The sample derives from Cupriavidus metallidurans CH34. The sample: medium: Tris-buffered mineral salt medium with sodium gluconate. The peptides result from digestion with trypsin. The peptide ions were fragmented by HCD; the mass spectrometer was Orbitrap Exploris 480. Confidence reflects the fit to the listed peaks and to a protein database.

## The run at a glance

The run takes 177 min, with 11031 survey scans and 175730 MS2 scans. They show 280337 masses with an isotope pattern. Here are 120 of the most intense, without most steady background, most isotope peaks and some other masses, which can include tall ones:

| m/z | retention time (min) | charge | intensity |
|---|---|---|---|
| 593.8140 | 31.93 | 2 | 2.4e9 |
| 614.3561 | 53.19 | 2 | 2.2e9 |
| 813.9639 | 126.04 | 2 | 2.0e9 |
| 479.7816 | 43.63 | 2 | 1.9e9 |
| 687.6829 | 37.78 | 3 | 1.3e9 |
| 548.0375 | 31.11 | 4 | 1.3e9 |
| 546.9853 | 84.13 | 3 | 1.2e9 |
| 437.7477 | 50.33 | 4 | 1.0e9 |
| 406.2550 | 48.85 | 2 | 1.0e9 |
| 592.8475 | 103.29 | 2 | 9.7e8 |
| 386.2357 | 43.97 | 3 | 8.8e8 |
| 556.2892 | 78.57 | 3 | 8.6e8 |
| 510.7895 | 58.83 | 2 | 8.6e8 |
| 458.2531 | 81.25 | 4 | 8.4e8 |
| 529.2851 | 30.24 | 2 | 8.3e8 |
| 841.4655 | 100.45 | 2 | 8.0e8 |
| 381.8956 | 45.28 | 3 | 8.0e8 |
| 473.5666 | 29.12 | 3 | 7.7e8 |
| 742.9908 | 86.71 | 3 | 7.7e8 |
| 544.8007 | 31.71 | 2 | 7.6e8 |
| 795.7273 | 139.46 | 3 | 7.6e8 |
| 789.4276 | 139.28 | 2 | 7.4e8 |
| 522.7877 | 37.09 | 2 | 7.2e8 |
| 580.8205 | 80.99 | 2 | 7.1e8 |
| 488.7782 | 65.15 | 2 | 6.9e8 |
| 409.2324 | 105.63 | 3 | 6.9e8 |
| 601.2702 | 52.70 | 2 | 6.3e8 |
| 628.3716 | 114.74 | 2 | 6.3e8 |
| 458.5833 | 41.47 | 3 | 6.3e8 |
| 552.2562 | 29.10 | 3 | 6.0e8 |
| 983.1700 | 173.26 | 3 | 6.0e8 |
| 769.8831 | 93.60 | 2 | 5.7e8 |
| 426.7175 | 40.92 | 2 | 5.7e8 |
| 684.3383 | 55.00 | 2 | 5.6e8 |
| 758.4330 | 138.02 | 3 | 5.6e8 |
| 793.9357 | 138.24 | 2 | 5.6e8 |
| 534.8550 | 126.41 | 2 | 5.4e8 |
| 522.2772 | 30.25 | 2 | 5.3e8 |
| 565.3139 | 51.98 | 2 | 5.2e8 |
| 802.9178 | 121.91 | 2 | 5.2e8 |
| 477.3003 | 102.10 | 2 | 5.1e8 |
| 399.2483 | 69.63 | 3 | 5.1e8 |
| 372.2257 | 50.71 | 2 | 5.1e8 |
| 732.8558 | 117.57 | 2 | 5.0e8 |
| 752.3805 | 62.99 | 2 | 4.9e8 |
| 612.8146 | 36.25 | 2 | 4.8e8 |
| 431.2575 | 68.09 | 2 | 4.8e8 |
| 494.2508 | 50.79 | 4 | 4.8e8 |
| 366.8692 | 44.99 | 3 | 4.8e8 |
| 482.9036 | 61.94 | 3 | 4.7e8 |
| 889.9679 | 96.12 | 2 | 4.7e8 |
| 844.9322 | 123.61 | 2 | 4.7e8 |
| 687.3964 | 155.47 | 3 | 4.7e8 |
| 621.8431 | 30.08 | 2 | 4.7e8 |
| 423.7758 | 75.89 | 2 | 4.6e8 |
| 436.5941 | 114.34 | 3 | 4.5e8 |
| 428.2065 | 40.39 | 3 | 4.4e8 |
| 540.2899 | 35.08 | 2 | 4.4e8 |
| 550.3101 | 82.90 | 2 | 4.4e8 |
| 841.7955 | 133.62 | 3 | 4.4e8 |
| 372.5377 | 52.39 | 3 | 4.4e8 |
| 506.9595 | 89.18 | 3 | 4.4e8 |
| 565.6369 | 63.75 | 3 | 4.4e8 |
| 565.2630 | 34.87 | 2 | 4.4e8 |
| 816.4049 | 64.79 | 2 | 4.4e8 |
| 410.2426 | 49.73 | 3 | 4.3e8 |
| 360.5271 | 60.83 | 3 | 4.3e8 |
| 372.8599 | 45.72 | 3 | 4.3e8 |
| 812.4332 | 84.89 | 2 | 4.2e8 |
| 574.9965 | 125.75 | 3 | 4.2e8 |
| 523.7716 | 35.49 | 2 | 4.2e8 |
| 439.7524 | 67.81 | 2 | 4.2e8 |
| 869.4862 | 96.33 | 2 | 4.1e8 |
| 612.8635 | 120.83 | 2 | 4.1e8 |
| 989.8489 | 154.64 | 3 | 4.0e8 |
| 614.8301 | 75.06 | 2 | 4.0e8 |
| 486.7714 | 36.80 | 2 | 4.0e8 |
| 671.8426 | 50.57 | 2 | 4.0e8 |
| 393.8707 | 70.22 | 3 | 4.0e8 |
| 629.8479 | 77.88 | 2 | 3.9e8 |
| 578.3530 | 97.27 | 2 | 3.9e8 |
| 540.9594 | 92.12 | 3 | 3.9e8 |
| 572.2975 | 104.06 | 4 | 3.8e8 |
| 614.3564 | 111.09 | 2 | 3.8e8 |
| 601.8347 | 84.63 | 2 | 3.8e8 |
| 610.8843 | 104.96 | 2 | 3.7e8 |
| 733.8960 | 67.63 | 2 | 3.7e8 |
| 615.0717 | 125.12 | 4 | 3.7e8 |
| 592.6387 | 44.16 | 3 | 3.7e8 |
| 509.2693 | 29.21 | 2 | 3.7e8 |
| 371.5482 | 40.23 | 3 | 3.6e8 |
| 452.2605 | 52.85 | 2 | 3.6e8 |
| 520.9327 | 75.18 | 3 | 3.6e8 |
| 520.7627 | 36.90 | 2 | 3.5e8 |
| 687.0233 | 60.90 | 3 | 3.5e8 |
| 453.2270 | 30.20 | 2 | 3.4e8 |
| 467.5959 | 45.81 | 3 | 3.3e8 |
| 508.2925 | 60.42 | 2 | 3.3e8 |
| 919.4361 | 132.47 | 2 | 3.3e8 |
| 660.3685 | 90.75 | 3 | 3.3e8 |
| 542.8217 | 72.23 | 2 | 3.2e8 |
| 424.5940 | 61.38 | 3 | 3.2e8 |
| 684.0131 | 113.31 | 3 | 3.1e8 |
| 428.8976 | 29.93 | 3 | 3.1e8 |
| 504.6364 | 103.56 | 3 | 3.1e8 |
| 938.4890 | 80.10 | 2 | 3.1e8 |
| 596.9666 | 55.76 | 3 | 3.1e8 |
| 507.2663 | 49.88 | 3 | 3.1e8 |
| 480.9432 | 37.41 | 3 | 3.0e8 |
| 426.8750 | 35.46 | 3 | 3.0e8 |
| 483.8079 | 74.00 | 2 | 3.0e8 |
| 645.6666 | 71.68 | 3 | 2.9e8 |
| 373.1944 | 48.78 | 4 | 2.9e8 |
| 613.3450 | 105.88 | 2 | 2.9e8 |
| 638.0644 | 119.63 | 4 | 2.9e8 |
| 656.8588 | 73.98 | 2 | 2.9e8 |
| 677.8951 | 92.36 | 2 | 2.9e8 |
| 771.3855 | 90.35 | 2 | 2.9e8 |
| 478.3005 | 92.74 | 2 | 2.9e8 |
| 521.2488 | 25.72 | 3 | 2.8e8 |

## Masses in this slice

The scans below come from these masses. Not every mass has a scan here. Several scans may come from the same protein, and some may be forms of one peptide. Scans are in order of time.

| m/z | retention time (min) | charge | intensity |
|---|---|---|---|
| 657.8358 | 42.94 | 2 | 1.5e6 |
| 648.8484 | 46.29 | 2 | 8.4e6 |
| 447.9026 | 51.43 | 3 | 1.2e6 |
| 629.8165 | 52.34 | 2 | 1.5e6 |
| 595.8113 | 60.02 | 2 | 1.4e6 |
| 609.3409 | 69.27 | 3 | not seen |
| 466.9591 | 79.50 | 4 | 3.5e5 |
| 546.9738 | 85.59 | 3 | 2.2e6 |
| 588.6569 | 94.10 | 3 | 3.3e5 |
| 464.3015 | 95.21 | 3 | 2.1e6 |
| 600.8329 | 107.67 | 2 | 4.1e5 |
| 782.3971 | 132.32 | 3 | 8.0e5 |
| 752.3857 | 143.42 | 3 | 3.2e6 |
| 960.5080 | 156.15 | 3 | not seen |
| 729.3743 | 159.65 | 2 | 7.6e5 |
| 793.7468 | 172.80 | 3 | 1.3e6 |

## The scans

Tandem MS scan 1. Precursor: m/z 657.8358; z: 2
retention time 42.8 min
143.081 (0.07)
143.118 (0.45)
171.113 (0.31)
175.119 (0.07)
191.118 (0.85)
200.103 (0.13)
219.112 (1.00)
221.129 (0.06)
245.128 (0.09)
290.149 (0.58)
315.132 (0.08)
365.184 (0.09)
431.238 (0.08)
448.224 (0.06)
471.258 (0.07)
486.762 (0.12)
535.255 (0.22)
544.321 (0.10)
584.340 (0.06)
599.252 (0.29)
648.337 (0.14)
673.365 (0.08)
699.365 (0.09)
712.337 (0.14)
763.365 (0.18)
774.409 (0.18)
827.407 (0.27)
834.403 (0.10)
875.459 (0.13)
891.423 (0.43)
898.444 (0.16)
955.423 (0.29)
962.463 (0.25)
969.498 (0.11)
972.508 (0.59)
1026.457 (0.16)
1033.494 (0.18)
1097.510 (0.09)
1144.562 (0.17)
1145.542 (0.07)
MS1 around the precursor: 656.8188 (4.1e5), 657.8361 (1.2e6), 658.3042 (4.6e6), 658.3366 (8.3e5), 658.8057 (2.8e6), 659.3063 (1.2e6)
Ions assigned: 175.119 = y1 +R; 431.238 = y4 +GQA; 544.321 = y5 +L; 673.365 = y6 +E; 774.409 = y7 +T; 875.459 = y8 +T; 972.508 = y9 +P; 486.762 = y9²⁺; 1144.562 = y11 +GD; 171.113 = b2 +AV; 143.118 = a2
Rank 1: AVGDPTTELGQAR
Assignment confidence: 0.99
Source protein: DNA-binding protein (Rmet_4823, Q1LDU1)
Apparently also in the isolation window: AFAAGADISM(ox)M(ox)AK [z=2] - 219.112 = b2; 290.149 = b3; 365.184 = y3; 599.252 = y5; 712.337 = y6; 955.423 = y9; 1026.457 = y10

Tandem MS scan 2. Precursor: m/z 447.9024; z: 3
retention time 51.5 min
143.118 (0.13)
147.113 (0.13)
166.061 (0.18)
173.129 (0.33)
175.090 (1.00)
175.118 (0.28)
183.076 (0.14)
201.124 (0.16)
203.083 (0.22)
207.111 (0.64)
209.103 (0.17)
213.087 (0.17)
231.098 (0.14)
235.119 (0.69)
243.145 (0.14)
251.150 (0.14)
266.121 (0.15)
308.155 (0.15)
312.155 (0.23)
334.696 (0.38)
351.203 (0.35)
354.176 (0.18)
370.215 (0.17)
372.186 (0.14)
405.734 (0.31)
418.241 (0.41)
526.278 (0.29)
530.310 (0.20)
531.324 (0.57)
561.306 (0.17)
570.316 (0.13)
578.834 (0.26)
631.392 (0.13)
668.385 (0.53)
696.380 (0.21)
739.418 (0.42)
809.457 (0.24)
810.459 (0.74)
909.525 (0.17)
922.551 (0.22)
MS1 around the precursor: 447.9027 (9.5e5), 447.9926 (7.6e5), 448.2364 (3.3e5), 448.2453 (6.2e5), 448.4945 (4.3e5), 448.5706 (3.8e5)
Ions assigned: 175.118 = y1 +R; 418.241 = y4 +GVS; 531.324 = y5 +L; 668.385 = y6 +H; 334.696 = y6²⁺; 739.418 = y7 +A; 370.215 = y7²⁺; 810.459 = y8 +A; 405.734 = y8²⁺; 909.525 = y9 +V; 570.316 = y11²⁺ +ET; 203.083 = b2 +AM; 561.306 = y11-H2O²⁺; 175.090 = a2; 173.129 = int. TV-CO; 201.124 = int. TV; 209.103 = int. AH; 213.087 = int. ET-H2O; 231.098 = int. ET; 251.150 = int. HL
Rank 1: AMETVAAHLGVSR
Assignment confidence: 0.99
Source protein: DNA-binding protein (Rmet_4823, Q1LDU1)

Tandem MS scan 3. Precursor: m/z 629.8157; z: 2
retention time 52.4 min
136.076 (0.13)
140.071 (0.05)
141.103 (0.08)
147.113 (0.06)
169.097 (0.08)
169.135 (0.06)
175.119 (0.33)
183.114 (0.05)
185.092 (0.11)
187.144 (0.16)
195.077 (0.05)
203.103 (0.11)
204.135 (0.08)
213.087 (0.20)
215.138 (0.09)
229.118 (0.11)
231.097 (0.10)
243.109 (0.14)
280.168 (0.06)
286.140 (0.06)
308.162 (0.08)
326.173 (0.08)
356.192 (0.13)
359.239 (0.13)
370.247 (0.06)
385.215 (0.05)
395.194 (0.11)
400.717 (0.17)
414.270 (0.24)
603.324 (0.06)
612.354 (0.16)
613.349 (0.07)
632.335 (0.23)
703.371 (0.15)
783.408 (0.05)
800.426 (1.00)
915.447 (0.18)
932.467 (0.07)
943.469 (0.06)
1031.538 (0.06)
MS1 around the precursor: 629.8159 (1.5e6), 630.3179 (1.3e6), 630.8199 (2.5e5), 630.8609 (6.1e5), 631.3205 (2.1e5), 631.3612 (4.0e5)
Ions assigned: 175.119 = y1 +R; 359.239 = y3 +AL; 632.335 = y6 +GTD; 703.371 = y7 +A; 800.426 = y8 +P; 400.717 = y8²⁺; 915.447 = y9 +D; 231.097 = b2 +ET; 213.087 = b2-H2O; 326.173 = b3-H2O; 203.103 = a2; 141.103 = int. PA-CO; 169.097 = int. PA; 187.144 = int. TL-CO; 215.138 = int. TL; 229.118 = int. LD
Rank 1: ETLDPAGTDALR
Assignment confidence: 0.99
Source protein: DNA-binding protein (Rmet_4823, Q1LDU1)

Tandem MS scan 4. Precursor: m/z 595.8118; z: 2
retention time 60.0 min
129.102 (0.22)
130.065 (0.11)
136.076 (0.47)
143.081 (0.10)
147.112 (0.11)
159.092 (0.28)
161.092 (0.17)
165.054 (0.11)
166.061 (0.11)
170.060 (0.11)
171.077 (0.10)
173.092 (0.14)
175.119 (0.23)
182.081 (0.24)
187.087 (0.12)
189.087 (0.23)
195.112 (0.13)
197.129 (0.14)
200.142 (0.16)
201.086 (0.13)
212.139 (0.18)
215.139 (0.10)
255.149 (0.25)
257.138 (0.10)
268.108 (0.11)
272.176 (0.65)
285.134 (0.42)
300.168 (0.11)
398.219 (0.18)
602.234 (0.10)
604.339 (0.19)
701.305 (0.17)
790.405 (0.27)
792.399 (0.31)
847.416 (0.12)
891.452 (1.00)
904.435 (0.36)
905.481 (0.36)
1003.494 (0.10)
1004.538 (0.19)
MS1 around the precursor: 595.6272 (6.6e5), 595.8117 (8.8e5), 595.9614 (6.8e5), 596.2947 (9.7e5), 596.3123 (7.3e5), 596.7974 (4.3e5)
Ions assigned: 175.119 = y1 +R; 604.339 = y6; 790.405 = y8 +GE; 891.452 = y9 +T; 1004.538 = y10 +I; 300.168 = b2 +WI; 272.176 = a2; 159.092 = imm. W
Rank 1: WITGEGSLTAR
Assignment confidence: 0.99
Source protein: Probable chorismate pyruvate-lyase (ubiC, Q1LIU6)

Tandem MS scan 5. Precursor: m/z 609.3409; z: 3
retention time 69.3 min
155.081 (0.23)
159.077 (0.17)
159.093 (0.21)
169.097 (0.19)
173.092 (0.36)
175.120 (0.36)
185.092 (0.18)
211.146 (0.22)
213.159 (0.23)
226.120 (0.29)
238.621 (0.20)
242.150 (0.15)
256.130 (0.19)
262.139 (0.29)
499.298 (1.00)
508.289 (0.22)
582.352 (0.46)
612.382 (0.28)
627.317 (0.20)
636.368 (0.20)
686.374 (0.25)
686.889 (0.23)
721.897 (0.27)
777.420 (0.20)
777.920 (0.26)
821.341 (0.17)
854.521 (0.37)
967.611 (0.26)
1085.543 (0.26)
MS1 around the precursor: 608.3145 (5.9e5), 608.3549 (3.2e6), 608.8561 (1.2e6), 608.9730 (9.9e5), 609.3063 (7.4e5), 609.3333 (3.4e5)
Ions assigned: 175.120 = y1 +R; 499.298 = y4 +PQV; 612.382 = y5 +L; 854.521 = y7 +NK; 967.611 = y8 +I; 686.374 = y12²⁺; 721.897 = y13²⁺ +A; 777.420 = y14-NH3²⁺; 777.920 = y14-NH3²⁺ isotope
Rank 1: AALQATTSDINKLPQVR
Assignment confidence: 0.90
Source protein: Heavy metal cation tricomponent efflux outer membrane porin HmvC (CzcC-like) (hmvC, Q1LGM0)

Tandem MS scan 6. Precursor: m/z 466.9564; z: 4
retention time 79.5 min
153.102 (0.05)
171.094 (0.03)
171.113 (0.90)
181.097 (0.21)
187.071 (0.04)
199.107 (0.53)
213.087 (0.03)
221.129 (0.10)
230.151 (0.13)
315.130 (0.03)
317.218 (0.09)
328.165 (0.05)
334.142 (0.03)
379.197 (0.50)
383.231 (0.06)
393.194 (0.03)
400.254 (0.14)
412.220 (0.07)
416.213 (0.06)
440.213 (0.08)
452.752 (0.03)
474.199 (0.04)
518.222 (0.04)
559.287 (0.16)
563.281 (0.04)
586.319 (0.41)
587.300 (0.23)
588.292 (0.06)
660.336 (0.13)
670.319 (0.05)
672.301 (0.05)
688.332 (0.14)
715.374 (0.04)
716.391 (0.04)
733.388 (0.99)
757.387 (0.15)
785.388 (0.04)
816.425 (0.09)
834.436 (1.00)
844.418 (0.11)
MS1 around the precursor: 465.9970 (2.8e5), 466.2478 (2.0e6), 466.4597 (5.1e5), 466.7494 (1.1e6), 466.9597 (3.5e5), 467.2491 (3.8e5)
Ions assigned: none
Rank 1: none found

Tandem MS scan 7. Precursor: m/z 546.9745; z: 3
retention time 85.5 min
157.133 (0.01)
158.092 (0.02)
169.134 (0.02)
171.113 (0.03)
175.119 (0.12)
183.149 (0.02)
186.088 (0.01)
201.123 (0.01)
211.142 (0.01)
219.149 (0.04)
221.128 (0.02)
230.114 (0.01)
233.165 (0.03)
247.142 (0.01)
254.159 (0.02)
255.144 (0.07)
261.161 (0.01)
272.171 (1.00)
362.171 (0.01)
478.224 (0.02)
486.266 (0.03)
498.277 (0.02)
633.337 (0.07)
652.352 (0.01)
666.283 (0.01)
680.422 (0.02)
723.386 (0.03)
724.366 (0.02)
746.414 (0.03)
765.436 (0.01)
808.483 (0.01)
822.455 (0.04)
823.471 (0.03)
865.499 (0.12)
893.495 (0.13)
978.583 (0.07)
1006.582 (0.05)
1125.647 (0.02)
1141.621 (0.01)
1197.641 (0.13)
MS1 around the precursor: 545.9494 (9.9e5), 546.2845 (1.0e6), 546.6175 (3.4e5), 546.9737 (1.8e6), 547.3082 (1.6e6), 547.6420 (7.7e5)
Ions assigned: 175.119 = y1 +R; 272.171 = y2 +P; 486.266 = y4 +VD; 633.337 = y5 +F; 746.414 = y6 +L; 171.113 = b2 +GL; 498.277 = b5 +GNR; 765.436 = b8 +PLG; 822.455 = b9 +G; 893.495 = b10 +A; 1006.582 = b11 +L; 158.092 = y1-NH3; 254.159 = y2-H2O; 255.144 = y2-NH3; 865.499 = a10; 978.583 = a11; 183.149 = int. PL-CO; 186.088 = int. GGA; 211.142 = int. PL; 219.149 = int. FV-CO; 233.165 = int. LF-CO; 247.142 = int. FV; 261.161 = int. LF; 362.171 = int. FVD
Rank 1: GLGNRPLGGALFVDPR
Assignment confidence: 0.99
Source protein: Probable chorismate pyruvate-lyase (ubiC, Q1LIU6)

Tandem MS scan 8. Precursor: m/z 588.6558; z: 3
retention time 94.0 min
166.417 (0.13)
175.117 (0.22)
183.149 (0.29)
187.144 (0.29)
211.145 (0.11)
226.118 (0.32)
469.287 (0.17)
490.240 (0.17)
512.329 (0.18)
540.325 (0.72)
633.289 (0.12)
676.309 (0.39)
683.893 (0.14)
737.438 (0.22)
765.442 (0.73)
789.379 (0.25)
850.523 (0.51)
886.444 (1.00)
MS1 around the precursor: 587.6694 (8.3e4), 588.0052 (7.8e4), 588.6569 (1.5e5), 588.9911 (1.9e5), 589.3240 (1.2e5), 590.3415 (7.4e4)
Ions assigned: 175.117 = y1 +R; 490.240 = y3 +EW; 676.309 = y5 +AD; 789.379 = y6 +L; 886.444 = y7 +P; 469.287 = b4; 540.325 = b5 +A; 765.442 = b7 +PQ; 512.329 = a5; 737.438 = a7; 183.149 = int. LP-CO; 211.145 = int. LP; 226.118 = int. PQ
Rank 1: RLAQAPQLPLADEWR
Assignment confidence: 0.99
Source protein: Probable chorismate pyruvate-lyase (ubiC, Q1LIU6)

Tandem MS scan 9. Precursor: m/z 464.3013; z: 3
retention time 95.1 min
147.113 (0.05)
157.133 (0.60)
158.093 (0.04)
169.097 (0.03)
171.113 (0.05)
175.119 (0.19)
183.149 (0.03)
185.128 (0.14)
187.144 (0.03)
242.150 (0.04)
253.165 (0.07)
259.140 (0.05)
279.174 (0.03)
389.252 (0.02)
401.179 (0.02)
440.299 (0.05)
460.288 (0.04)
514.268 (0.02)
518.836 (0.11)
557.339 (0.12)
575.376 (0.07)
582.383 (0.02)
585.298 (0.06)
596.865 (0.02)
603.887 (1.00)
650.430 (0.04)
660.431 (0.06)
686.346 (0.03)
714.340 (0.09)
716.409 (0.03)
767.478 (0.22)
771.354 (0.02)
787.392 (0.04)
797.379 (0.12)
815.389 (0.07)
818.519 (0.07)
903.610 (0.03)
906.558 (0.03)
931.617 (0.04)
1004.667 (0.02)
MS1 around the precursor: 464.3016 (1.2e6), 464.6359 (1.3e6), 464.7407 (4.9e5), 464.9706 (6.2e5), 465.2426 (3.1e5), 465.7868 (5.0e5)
Ions assigned: 175.119 = y1 +R; 389.252 = y3 +IT; 460.288 = y4 +A; 557.339 = y5 +P; 279.174 = y5²⁺; 767.478 = y7 +PL; 518.836 = y9²⁺ +IR; 575.376 = y10²⁺ +L; 603.887 = y11²⁺ +G; 660.431 = y12²⁺ +L; 185.128 = b2 +AL; 242.150 = b3 +G; 931.617 = b9; 158.093 = y1-NH3; 259.140 = y2-NH3; 906.558 = y8-NH3; 157.133 = a2; 903.610 = a9; 169.097 = int. PA; 171.113 = int. LG; 440.299 = int. GLIR
Rank 1: ALGLIRPLPAITR
Assignment confidence: 0.99
Source protein: Probable chorismate pyruvate-lyase (ubiC, Q1LIU6)

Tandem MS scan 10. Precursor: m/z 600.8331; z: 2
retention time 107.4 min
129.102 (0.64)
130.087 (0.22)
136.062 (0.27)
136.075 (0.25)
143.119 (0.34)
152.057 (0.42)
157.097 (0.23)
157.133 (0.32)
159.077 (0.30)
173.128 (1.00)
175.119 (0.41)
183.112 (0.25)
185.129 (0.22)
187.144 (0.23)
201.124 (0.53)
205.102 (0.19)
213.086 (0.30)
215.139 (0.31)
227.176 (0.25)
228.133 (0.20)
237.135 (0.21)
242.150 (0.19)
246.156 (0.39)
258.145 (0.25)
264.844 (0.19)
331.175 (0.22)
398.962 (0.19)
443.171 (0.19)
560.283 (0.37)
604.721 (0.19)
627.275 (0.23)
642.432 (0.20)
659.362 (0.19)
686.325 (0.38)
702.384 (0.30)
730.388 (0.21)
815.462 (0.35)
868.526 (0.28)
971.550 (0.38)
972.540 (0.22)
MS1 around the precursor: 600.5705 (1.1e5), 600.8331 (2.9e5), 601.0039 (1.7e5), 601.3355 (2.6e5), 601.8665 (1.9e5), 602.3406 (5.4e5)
Ions assigned: 175.119 = y1 +R; 246.156 = y2 +A; 702.384 = y6; 815.462 = y7 +L; 971.550 = y9 +GV
Rank 1: GATGVLDLLDAR
Assignment confidence: 0.80
Source protein: Heavy metal cation tricomponent efflux outer membrane porin HmvC (CzcC-like) (hmvC, Q1LGM0), if the peptide is right

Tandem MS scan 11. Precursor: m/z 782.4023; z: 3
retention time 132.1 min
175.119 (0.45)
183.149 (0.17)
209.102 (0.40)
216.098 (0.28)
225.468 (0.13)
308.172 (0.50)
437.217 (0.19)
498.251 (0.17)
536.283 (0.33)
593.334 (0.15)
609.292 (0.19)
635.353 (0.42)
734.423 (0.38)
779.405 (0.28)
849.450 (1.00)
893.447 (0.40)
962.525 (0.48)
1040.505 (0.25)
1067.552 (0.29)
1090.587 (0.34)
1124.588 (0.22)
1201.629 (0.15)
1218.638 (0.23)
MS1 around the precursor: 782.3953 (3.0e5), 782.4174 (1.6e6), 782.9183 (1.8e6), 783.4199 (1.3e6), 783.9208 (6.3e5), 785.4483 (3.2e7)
Ions assigned: 175.119 = y1 +R; 437.217 = y3 +FD; 536.283 = y4 +V; 635.353 = y5 +V; 734.423 = y6 +V; 849.450 = y7 +D; 962.525 = y8 +I; 1090.587 = y9 +Q; 1218.638 = y10 +Q; 209.102 = b2 +AH; 308.172 = b3 +V; 609.292 = b6 +VDS; 779.405 = b8 +LG; 893.447 = b9 +N; 1040.505 = b10 +F; 1201.629 = y10-NH3; 216.098 = int. SQ
Rank 1: AHVVDSLGNFSQQIDVVVFDR
Assignment confidence: 0.99
Source protein: DUF6602 domain-containing protein (Rmet_2339, Q1LKW0)

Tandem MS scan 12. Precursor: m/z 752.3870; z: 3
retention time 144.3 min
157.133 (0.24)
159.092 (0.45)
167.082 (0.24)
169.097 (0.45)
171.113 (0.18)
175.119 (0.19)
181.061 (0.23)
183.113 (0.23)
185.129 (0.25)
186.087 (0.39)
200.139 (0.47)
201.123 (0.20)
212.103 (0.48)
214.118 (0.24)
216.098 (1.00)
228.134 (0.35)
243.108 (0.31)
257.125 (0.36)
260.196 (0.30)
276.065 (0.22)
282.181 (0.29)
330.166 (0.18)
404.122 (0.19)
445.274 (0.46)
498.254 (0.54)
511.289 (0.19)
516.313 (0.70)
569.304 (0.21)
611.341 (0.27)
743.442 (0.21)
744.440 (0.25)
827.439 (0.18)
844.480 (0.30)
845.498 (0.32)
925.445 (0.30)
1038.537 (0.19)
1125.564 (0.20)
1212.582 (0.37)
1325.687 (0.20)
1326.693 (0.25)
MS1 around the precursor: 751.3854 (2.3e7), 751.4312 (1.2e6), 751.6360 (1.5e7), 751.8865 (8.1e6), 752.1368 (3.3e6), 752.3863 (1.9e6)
Ions assigned: 175.119 = y1 +R; 925.445 = y7; 1038.537 = y8 +L; 1125.564 = y9 +S; 1212.582 = y10 +S; 1325.687 = y11 +L; 827.439 = y14²⁺ +SQL; 216.098 = b2 +SQ; 159.092 = imm. W; 1326.693 = y11 isotope
Rank 1: SQWSLSQLLSSLHEDIQQR
Assignment confidence: 0.90
Source protein: DUF6602 domain-containing protein (Rmet_2339, Q1LKW0)
Apparently also in the isolation window: GTAPALTDILGGQVNLMC(cam)DQTTNIAGQLK [z=4] - 260.196 = y2; 445.274 = y4; 511.289 = b6; 516.313 = y5; 743.442 = y7

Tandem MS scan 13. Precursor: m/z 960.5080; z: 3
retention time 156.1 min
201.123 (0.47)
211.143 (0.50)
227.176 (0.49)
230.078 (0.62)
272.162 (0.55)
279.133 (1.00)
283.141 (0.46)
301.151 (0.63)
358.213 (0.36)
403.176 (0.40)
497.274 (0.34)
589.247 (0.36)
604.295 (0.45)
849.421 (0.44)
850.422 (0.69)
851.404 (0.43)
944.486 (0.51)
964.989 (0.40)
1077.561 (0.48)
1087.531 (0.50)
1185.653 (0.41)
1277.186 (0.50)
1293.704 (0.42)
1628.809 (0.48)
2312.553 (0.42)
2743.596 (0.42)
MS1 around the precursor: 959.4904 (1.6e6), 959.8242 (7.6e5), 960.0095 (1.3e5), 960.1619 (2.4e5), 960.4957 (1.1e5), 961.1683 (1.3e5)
Ions assigned: 849.421 = y8; 201.123 = b2 +SL; 1293.704 = b13-NH3
Rank 1: SLSLKPTSPASIQTGTAQYVNDSTLTAK
Assignment confidence: 0.50
Source protein: Acid phosphatase protein (acpA, Q1LDV5), if the peptide is right

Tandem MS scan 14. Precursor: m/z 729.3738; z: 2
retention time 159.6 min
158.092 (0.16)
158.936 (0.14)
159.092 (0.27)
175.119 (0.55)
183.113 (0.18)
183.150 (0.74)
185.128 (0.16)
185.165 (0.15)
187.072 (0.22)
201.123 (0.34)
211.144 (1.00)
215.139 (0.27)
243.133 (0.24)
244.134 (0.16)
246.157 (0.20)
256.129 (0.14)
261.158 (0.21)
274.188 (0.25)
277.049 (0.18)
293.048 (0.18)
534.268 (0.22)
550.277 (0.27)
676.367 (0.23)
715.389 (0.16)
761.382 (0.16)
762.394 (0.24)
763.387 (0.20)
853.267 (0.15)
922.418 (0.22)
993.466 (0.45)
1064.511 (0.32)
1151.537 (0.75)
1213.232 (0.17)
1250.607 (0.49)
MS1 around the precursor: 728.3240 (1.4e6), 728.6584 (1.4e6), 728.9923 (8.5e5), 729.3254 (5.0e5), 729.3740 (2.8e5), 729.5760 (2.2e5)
Ions assigned: none
Rank 1: no reliable match

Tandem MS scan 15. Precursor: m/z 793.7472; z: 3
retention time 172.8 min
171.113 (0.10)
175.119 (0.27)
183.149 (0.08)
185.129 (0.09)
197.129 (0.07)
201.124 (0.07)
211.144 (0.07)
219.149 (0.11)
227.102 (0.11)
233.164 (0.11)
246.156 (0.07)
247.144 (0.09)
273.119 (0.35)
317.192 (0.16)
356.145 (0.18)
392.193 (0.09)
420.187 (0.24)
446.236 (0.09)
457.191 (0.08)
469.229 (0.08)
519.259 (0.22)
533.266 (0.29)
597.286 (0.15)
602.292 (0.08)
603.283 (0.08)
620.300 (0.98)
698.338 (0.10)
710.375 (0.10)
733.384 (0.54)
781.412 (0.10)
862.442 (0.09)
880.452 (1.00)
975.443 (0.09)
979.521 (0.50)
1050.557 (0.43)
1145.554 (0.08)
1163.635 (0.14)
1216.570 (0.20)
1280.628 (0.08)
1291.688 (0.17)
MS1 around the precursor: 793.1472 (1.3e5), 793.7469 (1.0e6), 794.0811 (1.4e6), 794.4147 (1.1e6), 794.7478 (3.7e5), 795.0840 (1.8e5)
Ions assigned: none
Rank 1: not identified

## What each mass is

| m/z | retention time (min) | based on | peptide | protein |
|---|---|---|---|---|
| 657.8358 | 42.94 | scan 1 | AVGDPTTELGQAR | DNA-binding protein (Q1LDU1) |
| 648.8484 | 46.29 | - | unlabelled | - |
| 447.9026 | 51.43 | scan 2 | AMETVAAHLGVSR | DNA-binding protein (Q1LDU1) |
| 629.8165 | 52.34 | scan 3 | ETLDPAGTDALR | DNA-binding protein (Q1LDU1) |
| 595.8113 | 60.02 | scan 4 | WITGEGSLTAR | ubiC |
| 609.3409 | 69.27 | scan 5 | AALQATTSDINKLPQVR | hmvC |
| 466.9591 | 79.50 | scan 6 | unlabelled | - |
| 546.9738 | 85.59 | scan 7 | GLGNRPLGGALFVDPR | ubiC |
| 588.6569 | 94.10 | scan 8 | RLAQAPQLPLADEWR | ubiC |
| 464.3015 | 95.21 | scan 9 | ALGLIRPLPAITR | ubiC |
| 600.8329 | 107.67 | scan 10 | GATGVLDLLDAR (uncertain) | hmvC, if the peptide is right |
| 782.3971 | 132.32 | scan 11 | AHVVDSLGNFSQQIDVVVFDR | DUF6602 domain-containing protein (Q1LKW0) |
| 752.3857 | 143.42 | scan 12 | SQWSLSQLLSSLHEDIQQR | DUF6602 domain-containing protein (Q1LKW0) |
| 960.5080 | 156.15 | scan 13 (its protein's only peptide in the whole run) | SLSLKPTSPASIQTGTAQYVNDSTLTAK (uncertain) | acpA, if the peptide is right (rests on one peptide) |
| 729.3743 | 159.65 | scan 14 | unlabelled | - |
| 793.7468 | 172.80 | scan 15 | unlabelled | - |

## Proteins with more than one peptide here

- Scans 1, 2 and 3: 3 peptides of DNA-binding protein (Rmet_4823, Q1LDU1). These scans cover residues 55-67, 137-148 and 188-200 of its 208 residues.
- Scans 4, 7, 8 and 9: 4 peptides of Probable chorismate pyruvate-lyase (ubiC, Q1LIU6). These scans cover residues 25-35, 47-74 and 106-121 of its 214 residues.
- Scans 11 and 12: 2 peptides of DUF6602 domain-containing protein (Rmet_2339, Q1LKW0). These scans cover residues 2-20 and 59-79 of its 241 residues.